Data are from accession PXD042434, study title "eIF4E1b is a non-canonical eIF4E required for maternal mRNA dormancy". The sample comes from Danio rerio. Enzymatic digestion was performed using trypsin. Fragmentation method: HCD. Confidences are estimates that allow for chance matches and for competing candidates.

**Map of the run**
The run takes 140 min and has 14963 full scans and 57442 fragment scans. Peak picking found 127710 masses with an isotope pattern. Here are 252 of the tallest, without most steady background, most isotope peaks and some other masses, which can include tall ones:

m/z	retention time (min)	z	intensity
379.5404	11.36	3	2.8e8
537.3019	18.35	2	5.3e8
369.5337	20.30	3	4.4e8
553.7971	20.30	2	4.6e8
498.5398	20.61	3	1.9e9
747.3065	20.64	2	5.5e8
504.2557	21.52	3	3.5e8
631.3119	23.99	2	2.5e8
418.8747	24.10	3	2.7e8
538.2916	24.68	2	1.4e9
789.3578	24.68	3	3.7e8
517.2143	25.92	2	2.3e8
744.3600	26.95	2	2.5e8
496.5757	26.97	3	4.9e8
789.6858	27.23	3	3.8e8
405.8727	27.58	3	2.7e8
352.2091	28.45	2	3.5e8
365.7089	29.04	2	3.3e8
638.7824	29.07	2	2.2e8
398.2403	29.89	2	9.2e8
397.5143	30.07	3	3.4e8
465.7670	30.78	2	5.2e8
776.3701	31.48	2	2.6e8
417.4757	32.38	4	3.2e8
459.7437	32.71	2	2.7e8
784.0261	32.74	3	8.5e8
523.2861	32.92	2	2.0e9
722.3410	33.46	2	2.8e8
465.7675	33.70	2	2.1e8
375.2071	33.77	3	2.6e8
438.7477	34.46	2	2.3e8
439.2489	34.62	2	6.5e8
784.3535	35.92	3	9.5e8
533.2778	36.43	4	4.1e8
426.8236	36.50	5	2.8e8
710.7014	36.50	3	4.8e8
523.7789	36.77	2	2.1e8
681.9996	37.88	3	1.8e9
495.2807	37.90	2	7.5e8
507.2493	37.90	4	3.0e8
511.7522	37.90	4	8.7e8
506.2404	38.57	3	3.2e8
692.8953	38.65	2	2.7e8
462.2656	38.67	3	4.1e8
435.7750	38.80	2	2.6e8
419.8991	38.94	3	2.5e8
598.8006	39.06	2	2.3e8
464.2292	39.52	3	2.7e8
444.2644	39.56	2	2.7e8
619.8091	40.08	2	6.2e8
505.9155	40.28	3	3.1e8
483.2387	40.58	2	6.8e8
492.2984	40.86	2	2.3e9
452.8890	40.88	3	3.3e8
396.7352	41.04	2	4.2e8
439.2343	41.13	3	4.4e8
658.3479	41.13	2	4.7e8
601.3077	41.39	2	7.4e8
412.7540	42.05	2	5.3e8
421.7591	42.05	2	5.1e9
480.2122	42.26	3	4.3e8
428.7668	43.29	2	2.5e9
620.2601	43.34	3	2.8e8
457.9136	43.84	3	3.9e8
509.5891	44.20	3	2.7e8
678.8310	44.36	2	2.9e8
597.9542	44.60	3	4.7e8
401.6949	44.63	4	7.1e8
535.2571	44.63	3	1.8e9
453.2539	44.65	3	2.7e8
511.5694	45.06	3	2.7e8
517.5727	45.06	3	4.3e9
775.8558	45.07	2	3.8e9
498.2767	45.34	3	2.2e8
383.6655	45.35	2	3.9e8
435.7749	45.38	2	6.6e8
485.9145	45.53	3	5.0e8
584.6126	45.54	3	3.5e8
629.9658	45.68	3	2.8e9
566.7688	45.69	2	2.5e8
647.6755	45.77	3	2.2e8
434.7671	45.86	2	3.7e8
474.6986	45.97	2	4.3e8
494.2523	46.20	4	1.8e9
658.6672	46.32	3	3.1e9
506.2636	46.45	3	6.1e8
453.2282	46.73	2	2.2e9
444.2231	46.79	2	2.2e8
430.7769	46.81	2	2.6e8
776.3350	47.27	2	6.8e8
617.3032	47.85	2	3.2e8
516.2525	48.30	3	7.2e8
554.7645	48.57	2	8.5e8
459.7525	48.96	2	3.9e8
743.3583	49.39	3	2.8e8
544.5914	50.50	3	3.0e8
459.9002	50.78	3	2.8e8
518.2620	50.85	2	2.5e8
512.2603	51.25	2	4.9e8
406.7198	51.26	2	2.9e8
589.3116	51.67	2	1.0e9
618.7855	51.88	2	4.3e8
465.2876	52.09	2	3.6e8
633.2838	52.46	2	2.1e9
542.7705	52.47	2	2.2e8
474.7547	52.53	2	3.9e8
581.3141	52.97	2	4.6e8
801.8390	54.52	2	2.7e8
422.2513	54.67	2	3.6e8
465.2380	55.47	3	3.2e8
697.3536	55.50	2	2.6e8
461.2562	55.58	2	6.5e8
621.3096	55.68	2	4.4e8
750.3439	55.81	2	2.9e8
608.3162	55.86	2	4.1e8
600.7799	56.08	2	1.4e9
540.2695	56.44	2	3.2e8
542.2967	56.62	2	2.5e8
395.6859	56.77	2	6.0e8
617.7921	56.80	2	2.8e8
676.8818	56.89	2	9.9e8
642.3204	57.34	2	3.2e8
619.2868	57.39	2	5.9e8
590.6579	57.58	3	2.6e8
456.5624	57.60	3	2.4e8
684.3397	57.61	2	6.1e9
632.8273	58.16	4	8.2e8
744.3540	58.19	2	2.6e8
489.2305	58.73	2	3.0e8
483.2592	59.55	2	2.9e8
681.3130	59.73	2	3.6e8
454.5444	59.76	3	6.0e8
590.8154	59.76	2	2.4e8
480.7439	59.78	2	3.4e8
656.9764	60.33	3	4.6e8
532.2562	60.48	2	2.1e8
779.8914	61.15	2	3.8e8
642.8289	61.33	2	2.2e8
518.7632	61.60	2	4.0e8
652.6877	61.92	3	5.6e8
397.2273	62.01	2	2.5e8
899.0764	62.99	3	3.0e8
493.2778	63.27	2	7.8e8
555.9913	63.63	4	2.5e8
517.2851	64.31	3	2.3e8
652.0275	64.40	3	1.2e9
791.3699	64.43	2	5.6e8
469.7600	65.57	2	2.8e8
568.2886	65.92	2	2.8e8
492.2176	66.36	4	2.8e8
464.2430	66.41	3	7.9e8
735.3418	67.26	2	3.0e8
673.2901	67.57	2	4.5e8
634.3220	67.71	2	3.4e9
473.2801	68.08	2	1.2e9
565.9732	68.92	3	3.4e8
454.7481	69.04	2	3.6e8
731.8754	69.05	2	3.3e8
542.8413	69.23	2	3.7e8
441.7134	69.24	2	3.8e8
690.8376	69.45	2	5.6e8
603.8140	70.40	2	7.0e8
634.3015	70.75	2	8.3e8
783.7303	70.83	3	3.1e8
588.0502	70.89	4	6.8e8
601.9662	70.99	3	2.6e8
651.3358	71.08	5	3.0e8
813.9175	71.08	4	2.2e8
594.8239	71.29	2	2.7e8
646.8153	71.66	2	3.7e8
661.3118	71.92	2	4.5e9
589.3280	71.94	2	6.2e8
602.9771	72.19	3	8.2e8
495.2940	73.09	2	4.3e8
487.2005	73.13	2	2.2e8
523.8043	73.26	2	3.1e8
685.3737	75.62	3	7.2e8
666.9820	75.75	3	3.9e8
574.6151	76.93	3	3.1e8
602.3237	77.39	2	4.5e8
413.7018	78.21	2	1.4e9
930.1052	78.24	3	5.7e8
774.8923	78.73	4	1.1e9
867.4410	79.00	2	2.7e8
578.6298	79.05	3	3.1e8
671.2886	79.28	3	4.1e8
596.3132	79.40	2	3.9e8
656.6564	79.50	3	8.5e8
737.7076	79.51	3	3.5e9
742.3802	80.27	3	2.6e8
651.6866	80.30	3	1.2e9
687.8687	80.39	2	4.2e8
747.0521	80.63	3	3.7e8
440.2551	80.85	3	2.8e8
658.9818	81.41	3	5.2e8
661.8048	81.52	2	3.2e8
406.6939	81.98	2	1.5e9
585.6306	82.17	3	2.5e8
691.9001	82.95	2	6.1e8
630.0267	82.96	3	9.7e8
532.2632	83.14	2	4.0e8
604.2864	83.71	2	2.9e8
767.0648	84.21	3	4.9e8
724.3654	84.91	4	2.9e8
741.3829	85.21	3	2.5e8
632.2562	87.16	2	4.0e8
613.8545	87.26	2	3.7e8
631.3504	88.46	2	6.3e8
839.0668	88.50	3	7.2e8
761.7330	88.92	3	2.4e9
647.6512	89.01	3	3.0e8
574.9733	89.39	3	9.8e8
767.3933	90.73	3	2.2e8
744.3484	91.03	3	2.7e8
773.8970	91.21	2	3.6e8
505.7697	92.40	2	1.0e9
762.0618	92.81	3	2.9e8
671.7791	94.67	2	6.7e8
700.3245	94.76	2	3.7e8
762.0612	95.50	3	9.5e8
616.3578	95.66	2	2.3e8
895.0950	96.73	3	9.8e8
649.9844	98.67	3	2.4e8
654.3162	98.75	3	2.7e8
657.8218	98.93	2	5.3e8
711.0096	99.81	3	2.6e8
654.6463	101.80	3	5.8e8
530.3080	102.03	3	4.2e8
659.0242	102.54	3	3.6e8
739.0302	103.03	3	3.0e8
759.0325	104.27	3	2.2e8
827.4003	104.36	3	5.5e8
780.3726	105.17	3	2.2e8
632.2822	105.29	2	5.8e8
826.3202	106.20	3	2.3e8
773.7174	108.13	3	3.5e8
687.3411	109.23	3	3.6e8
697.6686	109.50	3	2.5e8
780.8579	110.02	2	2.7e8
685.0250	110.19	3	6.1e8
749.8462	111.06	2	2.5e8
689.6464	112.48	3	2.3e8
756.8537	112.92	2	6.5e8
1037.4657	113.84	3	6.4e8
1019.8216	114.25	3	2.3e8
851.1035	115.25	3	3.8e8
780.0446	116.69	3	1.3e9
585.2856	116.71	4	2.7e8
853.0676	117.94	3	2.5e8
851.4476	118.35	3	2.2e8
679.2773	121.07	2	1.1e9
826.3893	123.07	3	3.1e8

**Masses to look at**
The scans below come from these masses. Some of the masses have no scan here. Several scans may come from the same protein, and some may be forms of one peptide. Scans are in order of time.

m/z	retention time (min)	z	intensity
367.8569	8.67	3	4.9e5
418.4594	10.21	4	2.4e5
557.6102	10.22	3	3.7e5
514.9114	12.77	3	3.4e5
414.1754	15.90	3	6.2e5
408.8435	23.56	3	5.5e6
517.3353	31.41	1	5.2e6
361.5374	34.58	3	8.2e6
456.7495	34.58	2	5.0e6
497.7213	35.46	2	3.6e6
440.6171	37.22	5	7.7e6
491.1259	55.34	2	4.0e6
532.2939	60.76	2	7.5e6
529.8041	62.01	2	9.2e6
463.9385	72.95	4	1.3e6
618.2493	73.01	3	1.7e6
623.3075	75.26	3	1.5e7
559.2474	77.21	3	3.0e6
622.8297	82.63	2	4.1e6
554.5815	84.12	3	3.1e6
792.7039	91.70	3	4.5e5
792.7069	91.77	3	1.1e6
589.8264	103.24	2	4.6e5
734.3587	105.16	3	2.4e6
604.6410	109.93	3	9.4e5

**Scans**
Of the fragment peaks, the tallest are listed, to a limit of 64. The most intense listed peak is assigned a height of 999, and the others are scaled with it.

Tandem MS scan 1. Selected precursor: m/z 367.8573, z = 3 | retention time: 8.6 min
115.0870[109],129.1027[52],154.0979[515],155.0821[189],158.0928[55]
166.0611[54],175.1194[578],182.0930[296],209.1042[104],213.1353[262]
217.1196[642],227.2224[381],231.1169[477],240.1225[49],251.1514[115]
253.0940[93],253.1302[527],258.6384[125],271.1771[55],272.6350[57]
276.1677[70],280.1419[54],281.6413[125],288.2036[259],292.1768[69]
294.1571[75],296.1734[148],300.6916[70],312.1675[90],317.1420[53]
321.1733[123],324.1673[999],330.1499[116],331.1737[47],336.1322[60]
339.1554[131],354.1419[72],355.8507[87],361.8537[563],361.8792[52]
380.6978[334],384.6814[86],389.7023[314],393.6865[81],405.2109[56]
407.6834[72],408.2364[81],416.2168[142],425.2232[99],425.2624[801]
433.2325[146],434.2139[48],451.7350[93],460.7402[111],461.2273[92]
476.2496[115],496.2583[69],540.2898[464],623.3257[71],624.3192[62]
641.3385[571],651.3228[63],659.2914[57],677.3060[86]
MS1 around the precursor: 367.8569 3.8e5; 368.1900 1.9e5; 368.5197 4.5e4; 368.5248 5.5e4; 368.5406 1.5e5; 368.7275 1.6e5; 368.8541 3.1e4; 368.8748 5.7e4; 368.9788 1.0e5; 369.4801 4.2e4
Ions assigned: no assignments
Best hit: unassigned

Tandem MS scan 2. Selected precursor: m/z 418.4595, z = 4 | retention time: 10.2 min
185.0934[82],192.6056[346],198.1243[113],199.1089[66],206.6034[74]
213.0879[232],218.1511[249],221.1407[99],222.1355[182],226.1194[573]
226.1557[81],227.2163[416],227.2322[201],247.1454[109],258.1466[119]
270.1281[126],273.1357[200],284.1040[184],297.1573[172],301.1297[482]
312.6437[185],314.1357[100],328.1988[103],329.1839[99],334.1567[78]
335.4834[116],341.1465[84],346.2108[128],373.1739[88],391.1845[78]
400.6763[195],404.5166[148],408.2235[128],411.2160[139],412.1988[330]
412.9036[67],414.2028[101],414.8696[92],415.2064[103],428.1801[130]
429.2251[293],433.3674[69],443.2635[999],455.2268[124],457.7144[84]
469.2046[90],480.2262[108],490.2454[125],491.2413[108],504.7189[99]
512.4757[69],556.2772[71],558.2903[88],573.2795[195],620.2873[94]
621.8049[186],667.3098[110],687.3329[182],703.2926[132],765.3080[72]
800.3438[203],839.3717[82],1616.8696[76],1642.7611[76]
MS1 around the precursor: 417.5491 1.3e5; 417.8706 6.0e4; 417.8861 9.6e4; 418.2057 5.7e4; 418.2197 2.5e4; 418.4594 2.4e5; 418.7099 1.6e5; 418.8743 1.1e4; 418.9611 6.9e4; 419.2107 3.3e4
Ions assigned: {"206.6034": "b3-NH3^2", "218.1511": "y2", "222.1355": "y4^2", "297.1573": "internal PQA", "312.6437": "b5-NH3^2", "314.1357": "internal PDT", "328.1988": "y3-H2O", "329.1839": "y3-NH3", "341.1465": "internal DPQ", "346.2108": "y3", "373.1739": "internal KED", "408.2235": "y7^2", "411.2160": "b3-H2O", "412.1988": "b3-NH3", "414.2028": "prec-NH3^4", "414.8696": "y11^3", "415.2064": "y11^3+i", "428.1801": "internal PDTN", "429.2251": "b3", "443.2635": "y4", "556.2772": "internal PDTNK", "558.2903": "y5", "573.2795": "y10^2", "621.8049": "y11^2", "687.3329": "y6", "839.3717": "b7-NH3"}
Best hit: KYHPDTNKEDPQAK, probability 99%
Source protein: DnaJ homolog subfamily A member 3, mitochondrial (dnaja3a, Q7ZUW0)

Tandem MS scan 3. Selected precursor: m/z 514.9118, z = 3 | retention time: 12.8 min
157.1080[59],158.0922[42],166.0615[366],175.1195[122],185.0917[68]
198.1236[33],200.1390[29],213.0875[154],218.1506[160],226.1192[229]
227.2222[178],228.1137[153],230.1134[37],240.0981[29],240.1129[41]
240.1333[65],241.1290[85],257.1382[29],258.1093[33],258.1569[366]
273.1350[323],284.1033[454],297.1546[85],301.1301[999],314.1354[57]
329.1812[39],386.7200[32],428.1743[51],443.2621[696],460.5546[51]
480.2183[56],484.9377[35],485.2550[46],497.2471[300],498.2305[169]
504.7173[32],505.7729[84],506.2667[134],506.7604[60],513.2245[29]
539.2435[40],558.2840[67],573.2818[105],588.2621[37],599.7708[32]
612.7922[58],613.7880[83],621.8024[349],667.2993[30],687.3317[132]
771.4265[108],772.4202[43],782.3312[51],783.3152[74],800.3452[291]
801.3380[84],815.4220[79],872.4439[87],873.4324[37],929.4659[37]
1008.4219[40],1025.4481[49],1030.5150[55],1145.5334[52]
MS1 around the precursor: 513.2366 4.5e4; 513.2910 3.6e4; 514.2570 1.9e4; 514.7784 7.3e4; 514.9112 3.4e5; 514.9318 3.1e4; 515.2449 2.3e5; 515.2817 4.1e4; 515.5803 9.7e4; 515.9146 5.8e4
Compared with scan 2, the neutral mass is about 128.10 Da lighter. Recurring here: that scan's y2, y4, y5, y6, y10^2 and y11^2. Shifted by that mass: that scan's b3 to 301.1301 (b2 here).
Ions assigned: {"200.1390": "y2-H2O", "218.1506": "y2", "273.1350": "a2", "297.1546": "internal PQA", "301.1301": "b2", "314.1354": "internal PDT", "329.1812": "y3-NH3", "443.2621": "y4", "460.5546": "y12^3", "506.7604": "y9-H2O^2", "558.2840": "y5", "573.2818": "y10^2", "612.7922": "y11-H2O^2", "621.8024": "y11^2", "687.3317": "y6", "815.4220": "y7", "929.4659": "y8", "1030.5150": "y9", "1145.5334": "y10"}
Best hit: YHPDTNKEDPQAK, probability 99%
Source protein: DnaJ homolog subfamily A member 3, mitochondrial (dnaja3a, Q7ZUW0)

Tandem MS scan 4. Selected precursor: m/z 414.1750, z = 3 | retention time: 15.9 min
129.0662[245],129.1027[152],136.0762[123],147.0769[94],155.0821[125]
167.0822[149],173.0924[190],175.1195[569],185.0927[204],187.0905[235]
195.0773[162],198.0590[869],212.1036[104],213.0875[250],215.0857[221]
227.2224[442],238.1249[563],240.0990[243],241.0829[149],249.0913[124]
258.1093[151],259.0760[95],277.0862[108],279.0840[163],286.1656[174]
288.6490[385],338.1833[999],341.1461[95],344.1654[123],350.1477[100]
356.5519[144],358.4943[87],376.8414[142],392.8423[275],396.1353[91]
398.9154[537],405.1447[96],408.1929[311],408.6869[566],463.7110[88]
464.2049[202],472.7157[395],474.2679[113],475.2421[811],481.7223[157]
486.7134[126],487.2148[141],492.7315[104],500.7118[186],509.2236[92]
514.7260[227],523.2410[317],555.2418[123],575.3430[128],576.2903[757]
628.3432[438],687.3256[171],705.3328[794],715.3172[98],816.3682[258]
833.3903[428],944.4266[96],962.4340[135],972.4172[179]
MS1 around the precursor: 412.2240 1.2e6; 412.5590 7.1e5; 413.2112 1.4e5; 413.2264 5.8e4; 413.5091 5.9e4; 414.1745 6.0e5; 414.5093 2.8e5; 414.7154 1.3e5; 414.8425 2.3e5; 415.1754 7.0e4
Ions assigned: {"136.0762": "imm(Y)", "175.1195": "y1", "215.0857": "b2-CH4SO", "238.1249": "y3^2", "240.0990": "internal EQ-H2O", "249.0913": "internal M(+15.99)E-CO", "258.1093": "internal EQ", "259.0760": "internal M(+15.99)E-H2O", "277.0862": "internal M(+15.99)E", "279.0840": "b2", "288.6490": "y4^2", "338.1833": "y2", "344.1654": "y5-H2O^2", "392.8423": "prec-CH4SO^3", "405.1447": "internal M(+15.99)EQ", "408.1929": "y6-H2O^2", "408.6869": "y6-NH3^2", "472.7157": "y7-H2O^2", "475.2421": "y3", "481.7223": "y7^2", "523.2410": "y8-CH4SO^2", "555.2418": "y8^2", "576.2903": "y4", "687.3256": "y5-H2O", "705.3328": "y5", "816.3682": "y6-NH3", "833.3903": "y6", "944.4266": "y7-H2O", "962.4340": "y7"}
Best hit: MM(+15.99)EQETHYR, probability 80% / M(+15.99)MEQETHYR, probability 20%
Source protein: MICOS complex subunit MIC60 (immt, Q6PFS4)

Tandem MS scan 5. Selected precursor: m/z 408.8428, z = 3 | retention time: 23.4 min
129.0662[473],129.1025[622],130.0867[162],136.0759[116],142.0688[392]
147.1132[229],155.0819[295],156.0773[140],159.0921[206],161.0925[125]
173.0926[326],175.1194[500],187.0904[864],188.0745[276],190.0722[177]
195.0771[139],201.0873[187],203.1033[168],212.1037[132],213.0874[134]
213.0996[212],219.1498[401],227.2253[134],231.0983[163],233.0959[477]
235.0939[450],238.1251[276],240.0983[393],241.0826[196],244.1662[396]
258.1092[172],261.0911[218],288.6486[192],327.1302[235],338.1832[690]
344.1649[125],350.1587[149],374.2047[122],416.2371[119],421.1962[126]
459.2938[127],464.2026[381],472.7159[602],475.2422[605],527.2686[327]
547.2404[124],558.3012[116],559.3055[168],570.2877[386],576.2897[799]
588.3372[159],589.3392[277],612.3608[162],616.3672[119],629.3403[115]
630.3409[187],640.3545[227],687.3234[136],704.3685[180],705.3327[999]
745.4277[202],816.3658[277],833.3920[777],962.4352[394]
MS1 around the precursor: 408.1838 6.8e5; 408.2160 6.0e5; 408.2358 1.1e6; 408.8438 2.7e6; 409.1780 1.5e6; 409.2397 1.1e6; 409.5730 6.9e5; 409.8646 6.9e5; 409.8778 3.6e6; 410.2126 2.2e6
Ions assigned: {"136.0759": "imm(Y)", "175.1194": "y1", "235.0939": "a2", "238.1251": "y3^2", "288.6486": "y4^2", "338.1832": "y2", "344.1649": "y5-H2O^2", "472.7159": "y7-H2O^2", "475.2422": "y3", "547.2404": "y8^2", "576.2897": "y4", "687.3234": "y5-H2O", "705.3327": "y5", "816.3658": "y6-NH3", "833.3920": "y6", "962.4352": "y7"}
Best hit: MMEQETHYR, probability 99%
Source protein: MICOS complex subunit MIC60 (immt, Q6PFS4)

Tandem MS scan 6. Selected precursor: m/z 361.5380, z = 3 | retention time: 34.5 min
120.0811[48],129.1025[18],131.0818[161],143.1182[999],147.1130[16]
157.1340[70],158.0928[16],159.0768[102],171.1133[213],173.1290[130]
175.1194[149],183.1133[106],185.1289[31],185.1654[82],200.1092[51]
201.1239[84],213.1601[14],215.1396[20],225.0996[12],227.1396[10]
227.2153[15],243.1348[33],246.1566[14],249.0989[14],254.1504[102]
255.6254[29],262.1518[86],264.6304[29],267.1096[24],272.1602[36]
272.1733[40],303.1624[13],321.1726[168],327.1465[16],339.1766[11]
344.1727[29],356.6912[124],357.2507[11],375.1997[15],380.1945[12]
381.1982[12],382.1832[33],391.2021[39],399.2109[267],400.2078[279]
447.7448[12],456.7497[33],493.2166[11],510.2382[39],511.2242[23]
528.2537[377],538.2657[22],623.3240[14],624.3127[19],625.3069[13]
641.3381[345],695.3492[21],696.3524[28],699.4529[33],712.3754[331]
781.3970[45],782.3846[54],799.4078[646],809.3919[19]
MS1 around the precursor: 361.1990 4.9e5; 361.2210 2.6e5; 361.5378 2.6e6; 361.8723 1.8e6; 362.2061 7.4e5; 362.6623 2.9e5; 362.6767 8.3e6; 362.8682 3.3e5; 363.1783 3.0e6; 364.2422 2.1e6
Ions assigned: {"131.0818": "internal SA-CO", "143.1182": "a2", "157.1340": "internal AL-CO", "158.0928": "y1-NH3", "159.0768": "internal SA", "171.1133": "b2", "173.1290": "internal IS-CO", "175.1194": "y1", "183.1133": "internal IS-H2O", "185.1289": "internal AL", "185.1654": "internal VI-CO", "200.1092": "y3^2", "201.1239": "internal IS", "213.1601": "internal VI", "215.1396": "internal LE-CO", "225.0996": "internal HS", "243.1348": "internal LE", "249.0989": "internal EH-H2O", "254.1504": "internal ISA-H2O", "255.6254": "y4-H2O^2", "262.1518": "y2", "264.6304": "y4^2", "267.1096": "internal EH", "272.1602": "internal ISA", "321.1726": "y5^2", "356.6912": "y6^2", "380.1945": "internal LEH", "381.1982": "y3-H2O", "382.1832": "y3-NH3", "391.2021": "y7-H2O^2", "399.2109": "y3", "400.2078": "y7^2", "447.7448": "y8-H2O^2", "456.7497": "y8^2", "510.2382": "y4-H2O", "511.2242": "y4-NH3", "528.2537": "y4", "623.3240": "y5-H2O", "624.3127": "y5-NH3", "641.3381": "y5", "695.3492": "y6-NH3", "712.3754": "y6", "781.3970": "y7-H2O", "782.3846": "y7-NH3", "799.4078": "y7"}
Best hit: AVISALEHSR, probability 99%
Source protein: MICOS complex subunit MIC60 (immt, Q6PFS4)

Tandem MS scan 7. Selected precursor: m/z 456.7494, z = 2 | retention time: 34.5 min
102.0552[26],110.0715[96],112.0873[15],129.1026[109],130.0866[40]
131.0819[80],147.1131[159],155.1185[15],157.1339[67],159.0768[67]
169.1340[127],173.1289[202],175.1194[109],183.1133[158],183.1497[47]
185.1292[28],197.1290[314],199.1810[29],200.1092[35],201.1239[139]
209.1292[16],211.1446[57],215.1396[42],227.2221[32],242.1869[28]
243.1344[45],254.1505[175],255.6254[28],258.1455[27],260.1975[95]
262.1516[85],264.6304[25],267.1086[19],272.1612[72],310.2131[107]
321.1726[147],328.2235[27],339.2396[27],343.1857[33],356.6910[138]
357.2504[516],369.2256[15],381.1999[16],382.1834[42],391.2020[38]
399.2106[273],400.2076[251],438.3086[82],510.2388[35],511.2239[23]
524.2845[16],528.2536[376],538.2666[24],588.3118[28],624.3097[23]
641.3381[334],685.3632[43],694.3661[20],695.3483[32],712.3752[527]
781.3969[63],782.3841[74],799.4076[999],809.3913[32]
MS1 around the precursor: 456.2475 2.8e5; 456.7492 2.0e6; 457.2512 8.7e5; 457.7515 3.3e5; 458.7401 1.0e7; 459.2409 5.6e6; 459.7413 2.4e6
Relative to scan 6, the neutral mass is about 170.11 Da lighter. The two peak together, so the shorter may have broken off the longer in the ion source. The peaks in common include scan 6's y4, y4^2, y5, y5^2, y6, y6^2, y7 and y7^2.
Ions assigned: {"102.0552": "imm(E)", "110.0715": "imm(H)", "112.0873": "imm(R-NH3)", "131.0819": "internal SA-CO", "157.1339": "internal AL-CO", "159.0768": "internal SA", "173.1289": "a2", "175.1194": "y1", "183.1133": "b2-H2O", "185.1292": "internal AL", "201.1239": "b2", "215.1396": "internal LE-CO", "243.1344": "internal LE", "254.1505": "b3-H2O", "255.6254": "y4-H2O^2", "262.1516": "y2", "264.6304": "y4^2", "267.1086": "internal EH", "272.1612": "b3", "321.1726": "y5^2", "356.6910": "y6^2", "381.1999": "y3-H2O", "382.1834": "y3-NH3", "391.2020": "y7-H2O^2", "399.2106": "y3", "400.2076": "y7^2", "510.2388": "y4-H2O", "511.2239": "y4-NH3", "528.2536": "y4", "624.3097": "y5-NH3", "641.3381": "y5", "694.3661": "y6-H2O", "695.3483": "y6-NH3", "712.3752": "y6", "781.3969": "y7-H2O", "782.3841": "y7-NH3", "799.4076": "y7"}
Best hit: ISALEHSR, probability 99%
Source protein: MICOS complex subunit MIC60 (immt, Q6PFS4)

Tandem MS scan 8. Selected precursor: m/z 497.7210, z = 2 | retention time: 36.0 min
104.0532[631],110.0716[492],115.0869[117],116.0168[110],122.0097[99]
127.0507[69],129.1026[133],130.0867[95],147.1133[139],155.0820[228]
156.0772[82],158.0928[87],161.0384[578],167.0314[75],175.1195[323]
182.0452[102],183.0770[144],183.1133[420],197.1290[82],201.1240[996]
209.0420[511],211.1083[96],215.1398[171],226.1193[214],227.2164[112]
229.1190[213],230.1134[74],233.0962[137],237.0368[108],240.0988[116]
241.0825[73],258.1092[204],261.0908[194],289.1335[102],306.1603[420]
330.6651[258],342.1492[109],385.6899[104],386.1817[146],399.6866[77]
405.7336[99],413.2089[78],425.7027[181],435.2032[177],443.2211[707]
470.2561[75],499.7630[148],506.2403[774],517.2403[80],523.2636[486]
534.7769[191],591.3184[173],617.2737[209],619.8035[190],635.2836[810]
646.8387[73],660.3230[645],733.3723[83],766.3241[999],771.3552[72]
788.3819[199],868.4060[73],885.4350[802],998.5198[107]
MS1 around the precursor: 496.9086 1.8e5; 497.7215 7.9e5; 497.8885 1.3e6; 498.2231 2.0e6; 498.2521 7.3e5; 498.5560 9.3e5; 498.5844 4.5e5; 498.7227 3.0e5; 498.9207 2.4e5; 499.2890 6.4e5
Ions assigned: {"104.0532": "imm(M)", "158.0928": "y1-NH3", "175.1195": "y1", "201.1240": "a2", "211.1083": "b2-H2O", "229.1190": "b2", "289.1335": "y2-NH3", "306.1603": "y2", "342.1492": "b3-H2O", "435.2032": "y3", "506.2403": "y4", "617.2737": "y5-H2O", "635.2836": "y5", "766.3241": "y6"}
Best hit: EVMEAEMR, probability 99%
Source protein: MICOS complex subunit MIC60 (immt, Q6PFS4)

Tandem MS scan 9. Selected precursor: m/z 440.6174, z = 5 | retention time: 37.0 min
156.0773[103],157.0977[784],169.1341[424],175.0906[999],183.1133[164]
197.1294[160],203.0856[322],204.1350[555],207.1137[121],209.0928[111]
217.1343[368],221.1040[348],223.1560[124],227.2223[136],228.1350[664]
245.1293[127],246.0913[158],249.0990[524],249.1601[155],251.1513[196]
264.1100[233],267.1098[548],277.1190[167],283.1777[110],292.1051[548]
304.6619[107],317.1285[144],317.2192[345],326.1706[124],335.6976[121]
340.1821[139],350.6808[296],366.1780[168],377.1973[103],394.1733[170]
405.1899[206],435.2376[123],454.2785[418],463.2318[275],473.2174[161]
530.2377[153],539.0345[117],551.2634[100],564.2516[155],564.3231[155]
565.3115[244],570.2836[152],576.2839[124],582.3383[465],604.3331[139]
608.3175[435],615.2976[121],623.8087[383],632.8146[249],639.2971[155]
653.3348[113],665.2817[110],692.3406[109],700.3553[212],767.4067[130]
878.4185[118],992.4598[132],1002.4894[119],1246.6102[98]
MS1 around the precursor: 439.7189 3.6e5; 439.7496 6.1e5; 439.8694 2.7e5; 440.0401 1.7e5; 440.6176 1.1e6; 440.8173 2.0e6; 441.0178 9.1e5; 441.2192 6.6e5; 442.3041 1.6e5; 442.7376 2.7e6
Ions assigned: no assignments
Best hit: no confident match

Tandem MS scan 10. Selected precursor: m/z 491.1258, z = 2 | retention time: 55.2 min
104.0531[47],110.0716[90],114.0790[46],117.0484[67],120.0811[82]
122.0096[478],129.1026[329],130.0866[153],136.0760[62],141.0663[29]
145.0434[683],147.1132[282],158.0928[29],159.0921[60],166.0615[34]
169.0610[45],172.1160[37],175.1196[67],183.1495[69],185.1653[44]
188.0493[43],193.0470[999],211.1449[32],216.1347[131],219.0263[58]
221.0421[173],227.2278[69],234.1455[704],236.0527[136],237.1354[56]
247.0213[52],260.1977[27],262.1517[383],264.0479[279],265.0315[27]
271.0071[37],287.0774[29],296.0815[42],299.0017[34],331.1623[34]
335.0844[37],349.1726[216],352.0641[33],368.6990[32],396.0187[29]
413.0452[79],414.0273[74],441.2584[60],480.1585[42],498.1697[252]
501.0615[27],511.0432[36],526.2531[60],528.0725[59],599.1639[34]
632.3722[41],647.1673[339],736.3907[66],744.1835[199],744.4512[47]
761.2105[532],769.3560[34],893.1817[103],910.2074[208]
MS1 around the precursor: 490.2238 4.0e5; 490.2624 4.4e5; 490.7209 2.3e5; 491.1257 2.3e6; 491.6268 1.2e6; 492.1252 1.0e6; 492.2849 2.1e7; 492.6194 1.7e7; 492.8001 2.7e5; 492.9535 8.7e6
Ions assigned: {"129.1026": "y1-H2O", "130.0866": "y1-NH3", "147.1132": "y1", "193.0470": "a2", "216.1347": "y2-H2O", "221.0421": "b2", "234.1455": "y2", "236.0527": "internal C[+45.9877]N-CO", "264.0479": "internal C[+45.9877]N", "265.0315": "internal C[+45.9877]D", "271.0071": "internal C[+45.9877]C[+45.9877]-CO", "299.0017": "internal C[+45.9877]C[+45.9877]", "331.1623": "y3-H2O", "335.0844": "b3", "349.1726": "y3", "352.0641": "internal C[+45.9877]DS", "413.0452": "internal C[+45.9877]NC[+45.9877]", "414.0273": "internal C[+45.9877]C[+45.9877]D", "480.1585": "y4-H2O", "498.1697": "y4", "501.0615": "internal C[+45.9877]C[+45.9877]DS", "528.0725": "internal NC[+45.9877]C[+45.9877]D", "647.1673": "y5", "744.1835": "y6-NH3", "761.2105": "y6", "893.1817": "y7-NH3", "910.2074": "y7"}
Best hit: AC[+45.9877]NC[+45.9877]C[+45.9877]DSK, probability 90%
Source protein: Zona pellucida sperm-binding protein 3 (zgc:173556, A7MCA0)

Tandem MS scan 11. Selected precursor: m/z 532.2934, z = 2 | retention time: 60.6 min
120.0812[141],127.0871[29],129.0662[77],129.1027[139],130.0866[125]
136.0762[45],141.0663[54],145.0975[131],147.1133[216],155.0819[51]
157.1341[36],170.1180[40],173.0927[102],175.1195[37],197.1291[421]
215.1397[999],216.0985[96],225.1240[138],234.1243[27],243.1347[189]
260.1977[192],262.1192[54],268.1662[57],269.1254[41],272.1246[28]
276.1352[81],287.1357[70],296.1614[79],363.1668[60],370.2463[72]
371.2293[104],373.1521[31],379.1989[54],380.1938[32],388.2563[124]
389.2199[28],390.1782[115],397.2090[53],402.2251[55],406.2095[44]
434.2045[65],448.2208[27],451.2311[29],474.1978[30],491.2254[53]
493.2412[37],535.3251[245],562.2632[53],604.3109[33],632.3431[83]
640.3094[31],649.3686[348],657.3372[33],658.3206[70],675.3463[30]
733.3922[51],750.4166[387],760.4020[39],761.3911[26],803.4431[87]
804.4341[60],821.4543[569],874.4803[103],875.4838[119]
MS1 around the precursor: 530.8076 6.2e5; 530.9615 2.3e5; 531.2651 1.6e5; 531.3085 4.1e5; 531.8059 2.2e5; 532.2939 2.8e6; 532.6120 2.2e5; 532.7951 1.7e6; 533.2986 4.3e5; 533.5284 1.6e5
Ions assigned: {"120.0812": "imm(F)", "129.1027": "y1-H2O", "130.0866": "y1-NH3", "145.0975": "internal AT-CO", "147.1133": "y1", "155.0819": "internal AT-H2O", "173.0927": "internal AT", "215.1397": "a2", "216.0985": "internal TN", "225.1240": "b2-H2O", "234.1243": "internal NF-CO", "243.1347": "b2", "260.1977": "y2", "262.1192": "internal NF", "268.1662": "y4^2", "269.1254": "internal ATN-H2O", "276.1352": "internal FQ", "287.1357": "internal ATN", "296.1614": "b3-H2O", "363.1668": "internal TNF", "370.2463": "y3-H2O", "371.2293": "y3-NH3", "388.2563": "y3", "389.2199": "internal FQL", "390.1782": "internal NFQ", "397.2090": "b4-H2O", "402.2251": "y7-H2O^2", "434.2045": "internal ATNF", "491.2254": "internal TNFQ", "535.3251": "y4", "632.3431": "y5-NH3", "649.3686": "y5", "658.3206": "b6-H2O", "733.3922": "y6-NH3", "750.4166": "y6", "803.4431": "y7-H2O", "804.4341": "y7-NH3", "821.4543": "y7"}
Best hit: ELATNFQLK, probability 99%
Source protein: Zona pellucida sperm-binding protein 3 (zgc:173556, A7MCA0)

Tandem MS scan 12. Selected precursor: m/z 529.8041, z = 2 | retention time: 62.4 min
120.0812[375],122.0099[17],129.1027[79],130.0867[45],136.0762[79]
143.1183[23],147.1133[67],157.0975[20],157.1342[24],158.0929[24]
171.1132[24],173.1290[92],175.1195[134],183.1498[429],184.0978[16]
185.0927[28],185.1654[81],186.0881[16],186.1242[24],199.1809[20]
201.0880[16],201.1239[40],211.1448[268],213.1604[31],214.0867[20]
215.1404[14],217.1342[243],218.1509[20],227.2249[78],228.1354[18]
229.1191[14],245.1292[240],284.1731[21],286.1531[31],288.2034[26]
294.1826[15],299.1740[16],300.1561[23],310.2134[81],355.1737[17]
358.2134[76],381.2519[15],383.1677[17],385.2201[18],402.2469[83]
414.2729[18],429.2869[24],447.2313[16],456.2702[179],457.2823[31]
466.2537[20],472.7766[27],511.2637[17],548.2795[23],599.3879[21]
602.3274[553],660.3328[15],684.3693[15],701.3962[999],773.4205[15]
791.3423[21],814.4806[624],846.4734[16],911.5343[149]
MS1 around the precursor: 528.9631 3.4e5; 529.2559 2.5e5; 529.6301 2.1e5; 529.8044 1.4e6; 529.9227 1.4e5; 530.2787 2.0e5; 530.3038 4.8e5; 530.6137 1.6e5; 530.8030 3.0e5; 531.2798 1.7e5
Ions assigned: {"120.0812": "imm(F)", "143.1183": "internal VA-CO", "158.0929": "y1-NH3", "171.1132": "internal VA", "175.1195": "y1", "183.1498": "internal PI-CO", "185.1654": "internal IV-CO", "201.0880": "internal AE", "201.1239": "internal EV-CO", "211.1448": "internal PI", "213.1604": "internal IV", "217.1342": "a2", "228.1354": "internal VQ", "229.1191": "internal EV", "245.1292": "b2", "286.1531": "y2-NH3", "300.1561": "internal VAE", "310.2134": "internal PIV", "358.2134": "b3", "381.2519": "internal PIVA", "385.2201": "y3-NH3", "402.2469": "y3", "429.2869": "a4", "456.2702": "y8^2", "457.2823": "b4", "602.3274": "y5", "684.3693": "y6-NH3", "701.3962": "y6", "814.4806": "y7", "911.5343": "y8"}
Best hit: FPIVAEVQR, probability 99%
Source protein: Zona pellucida sperm-binding protein 3 (zgc:173556, A7MCA0)

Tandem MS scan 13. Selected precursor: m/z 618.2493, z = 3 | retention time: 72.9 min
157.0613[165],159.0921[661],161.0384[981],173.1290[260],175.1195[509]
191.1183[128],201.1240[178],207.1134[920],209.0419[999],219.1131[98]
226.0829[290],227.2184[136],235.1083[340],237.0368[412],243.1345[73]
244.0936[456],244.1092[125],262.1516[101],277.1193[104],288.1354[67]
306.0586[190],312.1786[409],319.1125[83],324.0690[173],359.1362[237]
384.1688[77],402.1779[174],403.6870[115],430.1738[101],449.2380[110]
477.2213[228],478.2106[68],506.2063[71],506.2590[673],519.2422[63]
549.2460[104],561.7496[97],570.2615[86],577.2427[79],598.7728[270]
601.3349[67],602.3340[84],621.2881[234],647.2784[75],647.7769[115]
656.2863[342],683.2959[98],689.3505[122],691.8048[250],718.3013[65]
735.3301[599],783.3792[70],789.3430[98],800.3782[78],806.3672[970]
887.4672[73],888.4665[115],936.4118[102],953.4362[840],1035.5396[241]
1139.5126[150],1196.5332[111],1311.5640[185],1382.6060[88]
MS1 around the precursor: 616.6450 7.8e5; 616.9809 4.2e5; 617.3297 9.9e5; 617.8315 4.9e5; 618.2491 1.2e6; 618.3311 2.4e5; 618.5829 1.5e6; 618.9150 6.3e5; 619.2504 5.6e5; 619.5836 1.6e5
Ions assigned: {"159.0921": "imm(W)", "175.1195": "y1", "191.1183": "internal FA-CO", "207.1134": "internal SF-CO", "209.0419": "a2", "219.1131": "internal FA", "235.1083": "internal SF", "237.0368": "b2", "244.0936": "internal AN[+0.9840]G", "244.1092": "internal GW", "306.0586": "b3-H2O", "312.1786": "y2", "324.0690": "b3", "359.1362": "internal N[+0.9840]GW", "403.6870": "y7^2", "430.1738": "internal AN[+0.9840]GW", "449.2380": "y3", "477.2213": "y8^2", "506.2063": "internal N[+0.9840]GWF", "506.2590": "y4", "561.7496": "y9-NH3^2", "570.2615": "y9^2", "598.7728": "y10^2", "621.2881": "y5", "647.2784": "y11-H2O^2", "647.7769": "y11-NH3^2", "656.2863": "y11^2", "683.2959": "y12-NH3^2", "691.8048": "y12^2", "718.3013": "y6-NH3", "735.3301": "y6", "789.3430": "y7-NH3", "806.3672": "y7", "936.4118": "y8-NH3", "953.4362": "y8", "1139.5126": "y9", "1196.5332": "y10", "1311.5640": "y11", "1382.6060": "y12"}
Best hit: SC[+45.9877]SFAN[+0.9840]GWFANDGHHR, probability 90%
Source protein: Zona pellucida sperm-binding protein 3 (zgc:173556, A7MCA0)

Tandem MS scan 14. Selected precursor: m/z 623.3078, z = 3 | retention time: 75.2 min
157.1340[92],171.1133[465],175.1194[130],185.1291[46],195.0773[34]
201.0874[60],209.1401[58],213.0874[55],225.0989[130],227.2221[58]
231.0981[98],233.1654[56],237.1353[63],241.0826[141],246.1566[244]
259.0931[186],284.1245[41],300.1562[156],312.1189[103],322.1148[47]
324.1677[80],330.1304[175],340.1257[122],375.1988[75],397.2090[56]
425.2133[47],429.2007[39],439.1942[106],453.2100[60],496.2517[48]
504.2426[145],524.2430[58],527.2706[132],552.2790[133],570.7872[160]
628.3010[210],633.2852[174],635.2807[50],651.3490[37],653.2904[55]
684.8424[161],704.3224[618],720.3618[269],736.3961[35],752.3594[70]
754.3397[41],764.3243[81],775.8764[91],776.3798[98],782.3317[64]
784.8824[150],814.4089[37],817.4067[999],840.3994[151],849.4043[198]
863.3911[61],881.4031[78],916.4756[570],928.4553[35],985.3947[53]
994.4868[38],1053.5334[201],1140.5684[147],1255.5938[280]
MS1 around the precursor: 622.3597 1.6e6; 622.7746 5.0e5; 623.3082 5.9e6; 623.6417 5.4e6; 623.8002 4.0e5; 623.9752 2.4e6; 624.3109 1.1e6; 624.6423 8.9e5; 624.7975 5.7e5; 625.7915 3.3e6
Ions assigned: {"157.1340": "internal AI-CO", "171.1133": "b2", "175.1194": "y1", "185.1291": "internal AI", "201.0874": "internal EA", "209.1401": "internal HV-CO", "225.0989": "internal SH", "231.0981": "internal EE-CO", "237.1353": "internal HV", "241.0826": "internal EE-H2O", "246.1566": "y2", "259.0931": "internal EE", "300.1562": "b3", "312.1189": "internal EEA-H2O", "322.1148": "internal DSH-H2O", "324.1677": "internal SHV", "330.1304": "internal EEA", "340.1257": "internal DSH", "375.1988": "y3", "429.2007": "b4", "439.1942": "internal DSHV", "453.2100": "internal IDSH", "504.2426": "y4", "527.2706": "y9^2", "570.7872": "y10^2", "628.3010": "y11^2", "633.2852": "y5", "684.8424": "y12^2", "704.3224": "y6", "720.3618": "y13^2", "775.8764": "y14-H2O^2", "776.3798": "y14-H2O^2+i", "784.8824": "y14^2", "817.4067": "y7", "840.3994": "y15-H2O^2", "849.4043": "y15^2", "916.4756": "y8", "1053.5334": "y9", "1140.5684": "y10", "1255.5938": "y11"}
Best hit: GIEEAIDSHVIAEEEAR, probability 99%
Source protein: MICOS complex subunit MIC60 (immt, Q6PFS4)

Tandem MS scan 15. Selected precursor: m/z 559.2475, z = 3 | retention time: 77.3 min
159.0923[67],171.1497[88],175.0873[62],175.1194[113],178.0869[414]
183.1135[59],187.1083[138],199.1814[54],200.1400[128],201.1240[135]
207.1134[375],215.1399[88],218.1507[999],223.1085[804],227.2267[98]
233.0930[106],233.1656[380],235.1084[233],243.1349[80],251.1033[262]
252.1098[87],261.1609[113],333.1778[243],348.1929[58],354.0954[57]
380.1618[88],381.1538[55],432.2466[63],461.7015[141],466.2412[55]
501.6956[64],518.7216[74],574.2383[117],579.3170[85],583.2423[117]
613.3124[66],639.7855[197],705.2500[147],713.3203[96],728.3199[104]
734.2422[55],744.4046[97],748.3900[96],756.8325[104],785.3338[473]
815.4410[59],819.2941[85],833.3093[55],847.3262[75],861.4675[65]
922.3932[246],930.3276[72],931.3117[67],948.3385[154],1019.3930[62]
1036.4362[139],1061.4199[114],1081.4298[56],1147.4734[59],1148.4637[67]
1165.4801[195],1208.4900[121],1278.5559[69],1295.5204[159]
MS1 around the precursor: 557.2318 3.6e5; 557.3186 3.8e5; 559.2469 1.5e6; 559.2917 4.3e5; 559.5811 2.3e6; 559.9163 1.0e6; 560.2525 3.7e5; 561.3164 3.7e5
Ions assigned: {"200.1400": "y2-H2O", "201.1240": "y2-NH3", "207.1134": "internal SF-CO", "215.1399": "internal IE-CO", "218.1507": "y2", "223.1085": "a2", "233.0930": "b2-H2O", "233.1656": "internal FI-CO", "235.1084": "internal SF", "243.1349": "internal IE", "251.1033": "b2", "252.1098": "internal NH", "261.1609": "internal FI", "333.1778": "y3", "348.1929": "internal SFI", "354.0954": "internal GC[+45.9877]F", "380.1618": "b3-H2O", "381.1538": "internal ENH", "432.2466": "y4", "461.7015": "y8^2", "518.7216": "y9^2", "574.2383": "y10-H2O^2", "579.3170": "y5", "583.2423": "y10^2", "639.7855": "y11^2", "713.3203": "y12^2", "728.3199": "y6", "756.8325": "y13^2", "785.3338": "y7", "922.3932": "y8", "1036.4362": "y9", "1147.4734": "y10-H2O", "1148.4637": "y10-NH3", "1165.4801": "y10", "1278.5559": "y11"}
Best hit: YSFIENHGC[+45.9877]FVDAK, probability 90%
Source protein: Zona pellucida sperm-binding protein 3 (zgc:173556, A7MCA0)

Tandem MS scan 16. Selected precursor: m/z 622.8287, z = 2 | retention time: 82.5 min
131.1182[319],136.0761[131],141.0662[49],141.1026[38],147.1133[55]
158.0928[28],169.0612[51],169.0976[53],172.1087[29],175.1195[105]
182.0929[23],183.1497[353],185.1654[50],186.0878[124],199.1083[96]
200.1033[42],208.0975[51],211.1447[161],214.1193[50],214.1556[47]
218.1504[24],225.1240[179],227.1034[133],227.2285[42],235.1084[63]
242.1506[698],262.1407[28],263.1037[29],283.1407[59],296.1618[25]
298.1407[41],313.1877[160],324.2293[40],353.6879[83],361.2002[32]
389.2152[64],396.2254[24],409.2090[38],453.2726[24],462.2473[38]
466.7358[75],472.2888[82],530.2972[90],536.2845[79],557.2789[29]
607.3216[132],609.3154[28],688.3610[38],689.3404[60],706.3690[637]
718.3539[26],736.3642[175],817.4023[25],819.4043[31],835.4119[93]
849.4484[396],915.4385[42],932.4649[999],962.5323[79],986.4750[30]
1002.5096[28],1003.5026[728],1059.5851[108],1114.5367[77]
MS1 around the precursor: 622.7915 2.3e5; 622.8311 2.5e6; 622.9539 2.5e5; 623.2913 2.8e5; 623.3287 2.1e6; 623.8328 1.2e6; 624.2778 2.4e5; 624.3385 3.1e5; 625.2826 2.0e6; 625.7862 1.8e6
Ions assigned: {"141.1026": "internal AP-CO", "158.0928": "y1-NH3", "169.0976": "internal AP", "172.1087": "internal QA-CO", "175.1195": "y1", "199.1083": "internal PE-CO", "200.1033": "internal QA", "214.1556": "a2", "225.1240": "b2-NH3", "227.1034": "internal PE", "242.1506": "b2", "296.1618": "b3-NH3", "298.1407": "internal APE", "313.1877": "b3", "353.6879": "y5^2", "361.2002": "y2", "409.2090": "y6-H2O^2", "462.2473": "y3", "466.7358": "y7^2", "557.2789": "y9-H2O^2", "609.3154": "y4", "688.3610": "y5-H2O", "689.3404": "y5-NH3", "706.3690": "y5", "817.4023": "y6-H2O", "835.4119": "y6", "915.4385": "y7-NH3", "932.4649": "y7", "986.4750": "y8-NH3", "1003.5026": "y8", "1114.5367": "y9-NH3"}
Best hit: LQAPEPFTWR, probability 99%
Source protein: Zona pellucida sperm-binding protein 3 (zgc:173556, A7MCA0)

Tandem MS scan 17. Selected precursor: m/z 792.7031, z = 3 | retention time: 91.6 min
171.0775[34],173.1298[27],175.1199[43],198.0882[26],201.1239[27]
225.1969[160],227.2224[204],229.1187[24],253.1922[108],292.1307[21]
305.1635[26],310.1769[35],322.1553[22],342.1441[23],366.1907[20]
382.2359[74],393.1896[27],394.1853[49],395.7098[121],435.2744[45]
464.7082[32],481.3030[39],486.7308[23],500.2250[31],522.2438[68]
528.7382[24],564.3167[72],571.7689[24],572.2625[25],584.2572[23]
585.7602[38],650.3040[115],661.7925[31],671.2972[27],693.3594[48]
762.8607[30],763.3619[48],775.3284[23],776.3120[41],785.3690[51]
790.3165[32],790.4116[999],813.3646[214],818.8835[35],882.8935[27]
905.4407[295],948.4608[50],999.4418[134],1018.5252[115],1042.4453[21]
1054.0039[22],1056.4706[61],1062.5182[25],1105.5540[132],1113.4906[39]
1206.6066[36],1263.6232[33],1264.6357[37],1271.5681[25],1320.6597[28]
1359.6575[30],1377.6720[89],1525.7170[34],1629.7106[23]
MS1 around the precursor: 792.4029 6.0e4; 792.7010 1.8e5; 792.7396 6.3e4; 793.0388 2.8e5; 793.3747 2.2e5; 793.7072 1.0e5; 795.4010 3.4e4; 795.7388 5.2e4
Ions assigned: {"173.1298": "internal SI-CO", "175.1199": "y1", "201.1239": "internal SI", "229.1187": "internal ID", "292.1307": "internal QY", "305.1635": "y2-NH3", "366.1907": "a5", "394.1853": "b5", "395.7098": "y6^2", "435.2744": "y3", "500.2250": "b9^2", "522.2438": "b6", "528.7382": "b10^2", "564.3167": "y4", "585.7602": "b12^2", "650.3040": "b7", "693.3594": "y5", "785.3690": "a8", "790.4116": "y6", "813.3646": "b8", "905.4407": "y7", "999.4418": "b9", "1018.5252": "y8", "1056.4706": "b10", "1105.5540": "y9", "1113.4906": "b11", "1206.6066": "y10", "1263.6232": "y11", "1264.6357": "y11+i", "1271.5681": "b13", "1320.6597": "y12", "1359.6575": "y13-H2O", "1377.6720": "y13"}
Best hit: AGAGHQQYWGGGTSIDPEELFR, probability 99%
Source protein: DnaJ homolog subfamily A member 3, mitochondrial (dnaja3a, Q7ZUW0)

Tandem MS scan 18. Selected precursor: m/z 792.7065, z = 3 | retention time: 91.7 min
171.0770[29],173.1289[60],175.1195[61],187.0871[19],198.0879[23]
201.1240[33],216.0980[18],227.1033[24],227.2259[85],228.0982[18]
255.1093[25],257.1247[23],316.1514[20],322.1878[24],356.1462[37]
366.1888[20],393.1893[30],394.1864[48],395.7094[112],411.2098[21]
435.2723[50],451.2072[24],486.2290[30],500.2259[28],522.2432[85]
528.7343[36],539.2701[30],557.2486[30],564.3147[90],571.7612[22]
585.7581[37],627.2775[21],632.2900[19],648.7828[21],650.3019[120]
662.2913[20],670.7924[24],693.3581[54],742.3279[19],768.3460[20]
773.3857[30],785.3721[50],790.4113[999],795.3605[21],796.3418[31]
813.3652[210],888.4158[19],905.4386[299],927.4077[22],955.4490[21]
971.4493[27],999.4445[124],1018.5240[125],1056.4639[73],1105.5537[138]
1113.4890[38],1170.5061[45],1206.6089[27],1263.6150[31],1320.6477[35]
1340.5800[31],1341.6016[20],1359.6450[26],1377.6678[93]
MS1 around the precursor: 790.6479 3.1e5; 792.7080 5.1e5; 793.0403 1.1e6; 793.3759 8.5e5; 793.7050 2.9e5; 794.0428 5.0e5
Same precursor as scan 17 and at about the same time. The peaks in common include scan 17's y6^2, y7, y8, y9, y10, y11, y12 and y13.
Ions assigned: {"173.1289": "internal SI-CO", "175.1195": "y1", "198.0879": "internal GGT-H2O", "201.1240": "internal SI", "216.0980": "internal GGT", "227.1033": "internal PE", "257.1247": "b4", "316.1514": "internal SID", "322.1878": "y2", "356.1462": "internal PEE", "366.1888": "a5", "394.1864": "b5", "395.7094": "y6^2", "435.2723": "y3", "451.2072": "internal GHQQ", "500.2259": "b9^2", "522.2432": "b6", "528.7343": "b10^2", "557.2486": "b11^2", "564.3147": "y4", "585.7581": "b12^2", "627.2775": "b13-H2O^2", "632.2900": "b7-H2O", "650.3019": "b7", "670.7924": "b14-H2O^2", "693.3581": "y5", "773.3857": "y6-NH3", "785.3721": "a8", "790.4113": "y6", "795.3605": "b8-H2O", "796.3418": "b8-NH3", "813.3652": "b8", "888.4158": "y7-NH3", "905.4386": "y7", "971.4493": "a9", "999.4445": "b9", "1018.5240": "y8", "1056.4639": "b10", "1105.5537": "y9", "1113.4890": "b11", "1170.5061": "b12", "1206.6089": "y10", "1263.6150": "y11", "1320.6477": "y12", "1340.5800": "b14-H2O", "1359.6450": "y13-H2O", "1377.6678": "y13"}
Best hit: AGAGHQQYWGGGTSIDPEELFR, probability 99%
Source protein: DnaJ homolog subfamily A member 3, mitochondrial (dnaja3a, Q7ZUW0)

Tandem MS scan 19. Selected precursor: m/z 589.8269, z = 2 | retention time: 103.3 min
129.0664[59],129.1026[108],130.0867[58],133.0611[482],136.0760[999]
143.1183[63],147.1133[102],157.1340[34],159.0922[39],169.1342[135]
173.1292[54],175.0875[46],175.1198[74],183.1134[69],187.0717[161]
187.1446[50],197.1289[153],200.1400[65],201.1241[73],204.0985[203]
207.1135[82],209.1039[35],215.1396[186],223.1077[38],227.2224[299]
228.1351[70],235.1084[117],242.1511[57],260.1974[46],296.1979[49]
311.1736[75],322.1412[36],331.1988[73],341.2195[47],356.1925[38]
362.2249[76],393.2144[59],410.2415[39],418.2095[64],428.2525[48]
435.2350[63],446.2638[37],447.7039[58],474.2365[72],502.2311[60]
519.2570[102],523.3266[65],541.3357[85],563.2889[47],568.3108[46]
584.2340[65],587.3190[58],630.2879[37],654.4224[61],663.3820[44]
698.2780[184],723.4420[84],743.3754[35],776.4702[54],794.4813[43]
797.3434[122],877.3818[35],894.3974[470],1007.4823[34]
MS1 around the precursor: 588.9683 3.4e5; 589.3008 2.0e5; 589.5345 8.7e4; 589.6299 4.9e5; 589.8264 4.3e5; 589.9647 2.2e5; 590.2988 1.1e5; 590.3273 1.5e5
Ions assigned: {"133.0611": "y1", "136.0760": "imm(Y)", "187.0717": "y2-NH3", "200.1400": "a2", "204.0985": "y2", "228.1351": "b2", "322.1412": "internal SAY", "341.2195": "b3", "410.2415": "b4-H2O", "428.2525": "b4", "523.3266": "b5-H2O", "541.3357": "b5", "654.4224": "b6", "723.4420": "b7-H2O", "794.4813": "b8-H2O"}
Best hit: QVISLLSAYAN, probability 99%
Source protein: MICOS complex subunit MIC60 (immt, Q6PFS4)

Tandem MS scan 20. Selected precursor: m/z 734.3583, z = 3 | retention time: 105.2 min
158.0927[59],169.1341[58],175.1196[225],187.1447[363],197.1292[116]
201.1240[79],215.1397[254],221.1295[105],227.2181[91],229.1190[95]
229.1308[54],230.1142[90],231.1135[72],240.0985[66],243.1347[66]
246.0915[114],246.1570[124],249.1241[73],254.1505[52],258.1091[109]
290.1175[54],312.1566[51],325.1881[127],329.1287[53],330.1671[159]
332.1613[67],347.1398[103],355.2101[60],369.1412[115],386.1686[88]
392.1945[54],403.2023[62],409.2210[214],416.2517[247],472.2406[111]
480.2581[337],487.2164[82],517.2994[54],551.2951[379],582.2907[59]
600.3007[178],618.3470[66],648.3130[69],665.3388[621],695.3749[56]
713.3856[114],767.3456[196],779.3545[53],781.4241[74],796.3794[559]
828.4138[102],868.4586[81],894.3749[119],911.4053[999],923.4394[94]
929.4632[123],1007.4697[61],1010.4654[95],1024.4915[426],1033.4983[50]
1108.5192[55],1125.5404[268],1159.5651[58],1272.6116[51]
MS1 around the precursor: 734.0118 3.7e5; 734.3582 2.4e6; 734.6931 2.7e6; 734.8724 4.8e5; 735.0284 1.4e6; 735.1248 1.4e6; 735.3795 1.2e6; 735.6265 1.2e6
Ions assigned: {"158.0927": "y1-NH3", "175.1196": "y1", "187.1447": "a2", "197.1292": "b2-H2O", "201.1240": "internal LD-CO", "215.1397": "b2", "221.1295": "internal TF-CO", "229.1190": "internal LD", "229.1308": "y2-NH3", "230.1142": "internal TQ", "231.1135": "internal TF-H2O", "240.0985": "internal QE-H2O", "246.0915": "internal MN", "246.1570": "y2", "249.1241": "internal TF", "258.1091": "internal QE", "312.1566": "internal LDT-H2O", "325.1881": "b3-H2O", "330.1671": "internal LDT", "386.1686": "internal QEQ", "392.1945": "y3-NH3", "409.2210": "y3", "472.2406": "b4", "480.2581": "y4", "487.2164": "internal TQEQ", "551.2951": "y5", "582.2907": "b5-H2O", "600.3007": "b5", "648.3130": "y6-NH3", "665.3388": "y6", "695.3749": "b6-H2O", "713.3856": "b6", "779.3545": "y7-NH3", "796.3794": "y7", "828.4138": "b7", "894.3749": "y8-NH3", "911.4053": "y8", "929.4632": "b8", "1007.4697": "y9-NH3", "1024.4915": "y9", "1108.5192": "y10-NH3", "1125.5404": "y10", "1159.5651": "b10-H2O", "1272.6116": "y11"}
Best hit: LTQEQLDTFTLDMNAAYAR, probability 99%
Source protein: MICOS complex subunit MIC60 (immt, Q6PFS4)
Probably mixed in: ITGMLLEIDNSELLHM(+15.99)LESPESLHAK (4+), giving y3 355.2101, b4 403.2023, y7 781.4241, y8 868.4586

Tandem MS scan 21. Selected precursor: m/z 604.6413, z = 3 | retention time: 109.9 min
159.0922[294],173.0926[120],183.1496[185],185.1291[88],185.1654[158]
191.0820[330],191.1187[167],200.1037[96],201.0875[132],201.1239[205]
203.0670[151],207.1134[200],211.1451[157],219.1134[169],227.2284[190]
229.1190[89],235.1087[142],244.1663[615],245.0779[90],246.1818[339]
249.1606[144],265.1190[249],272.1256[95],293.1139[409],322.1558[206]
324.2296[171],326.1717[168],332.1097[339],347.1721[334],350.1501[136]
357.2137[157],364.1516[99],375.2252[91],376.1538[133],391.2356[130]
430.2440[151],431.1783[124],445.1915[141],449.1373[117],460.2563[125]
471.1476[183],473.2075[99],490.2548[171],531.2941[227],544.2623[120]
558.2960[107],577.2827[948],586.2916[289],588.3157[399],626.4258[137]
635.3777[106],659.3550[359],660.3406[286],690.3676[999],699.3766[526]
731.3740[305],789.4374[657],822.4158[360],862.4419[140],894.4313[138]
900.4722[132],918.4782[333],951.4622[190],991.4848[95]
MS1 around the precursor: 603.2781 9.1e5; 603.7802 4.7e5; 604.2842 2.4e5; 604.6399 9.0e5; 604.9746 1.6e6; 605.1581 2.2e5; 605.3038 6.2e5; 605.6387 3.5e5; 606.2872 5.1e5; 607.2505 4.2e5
Ions assigned: {"191.1187": "a2", "219.1134": "b2", "246.1818": "y2", "272.1256": "internal AEA", "332.1097": "internal SDE", "347.1721": "b3", "357.2137": "y3-H2O", "364.1516": "internal EAY", "375.2252": "y3", "431.1783": "internal SDEV", "445.1915": "internal LSDE", "460.2563": "b4", "490.2548": "y4", "531.2941": "b5", "577.2827": "y5", "660.3406": "b6", "690.3676": "y6", "731.3740": "b7", "789.4374": "y7", "894.4313": "b8", "900.4722": "y8-H2O", "918.4782": "y8"}
Best hit: FAQLAEAYEVLSDEVK, probability 99%
Source protein: DnaJ homolog subfamily A member 3, mitochondrial (dnaja3a, Q7ZUW0)

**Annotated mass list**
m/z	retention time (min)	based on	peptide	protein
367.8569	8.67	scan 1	unknown	-
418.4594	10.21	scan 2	KYHPDTNKEDPQAK	dnaja3a
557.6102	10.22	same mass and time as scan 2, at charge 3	KYHPDTNKEDPQAK	dnaja3a
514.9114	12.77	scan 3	YHPDTNKEDPQAK	dnaja3a
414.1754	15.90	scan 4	MM(+15.99)EQETHYR (site uncertain)	immt
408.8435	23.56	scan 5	MMEQETHYR	immt
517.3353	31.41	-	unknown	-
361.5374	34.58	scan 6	AVISALEHSR	immt
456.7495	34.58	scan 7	ISALEHSR	immt
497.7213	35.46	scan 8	EVMEAEMR	immt
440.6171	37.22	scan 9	unknown	-
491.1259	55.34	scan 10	AC[+45.9877]NC[+45.9877]C[+45.9877]DSK	Zona pellucida sperm-binding protein 3 (A7MCA0)
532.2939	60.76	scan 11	ELATNFQLK	Zona pellucida sperm-binding protein 3 (A7MCA0)
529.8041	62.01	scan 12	FPIVAEVQR	Zona pellucida sperm-binding protein 3 (A7MCA0)
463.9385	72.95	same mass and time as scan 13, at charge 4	SC[+45.9877]SFAN[+0.9840]GWFANDGHHR	Zona pellucida sperm-binding protein 3 (A7MCA0)
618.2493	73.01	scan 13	SC[+45.9877]SFAN[+0.9840]GWFANDGHHR	Zona pellucida sperm-binding protein 3 (A7MCA0)
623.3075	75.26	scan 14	GIEEAIDSHVIAEEEAR	immt
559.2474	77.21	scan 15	YSFIENHGC[+45.9877]FVDAK	Zona pellucida sperm-binding protein 3 (A7MCA0)
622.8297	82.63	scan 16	LQAPEPFTWR	Zona pellucida sperm-binding protein 3 (A7MCA0)
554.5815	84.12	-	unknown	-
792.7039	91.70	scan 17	AGAGHQQYWGGGTSIDPEELFR	dnaja3a
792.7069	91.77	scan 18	AGAGHQQYWGGGTSIDPEELFR	dnaja3a
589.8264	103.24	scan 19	QVISLLSAYAN	immt
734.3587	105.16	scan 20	LTQEQLDTFTLDMNAAYAR	immt
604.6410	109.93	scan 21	FAQLAEAYEVLSDEVK	dnaja3a

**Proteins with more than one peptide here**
- Scans 2, 3, 17, 18 and 21: 4 peptides of DnaJ homolog subfamily A member 3, mitochondrial (dnaja3a, Q7ZUW0). These scans cover residues 117-130, 133-148 and 165-186 of its 453 residues.
- Scans 4, 5, 6, 7, 8, 14, 19 and 20: 7 peptides of MICOS complex subunit MIC60 (immt, Q6PFS4). These scans cover residues 449-458, 474-481, 518-526, 528-546, 549-565 and 737-747 of its 757 residues.
- Scans 10, 11, 12, 13, 15 and 16: 6 peptides of Zona pellucida sperm-binding protein 3 (zgc:173556, A7MCA0). These scans cover residues 77-104, 300-313 and 368-391 of its 431 residues.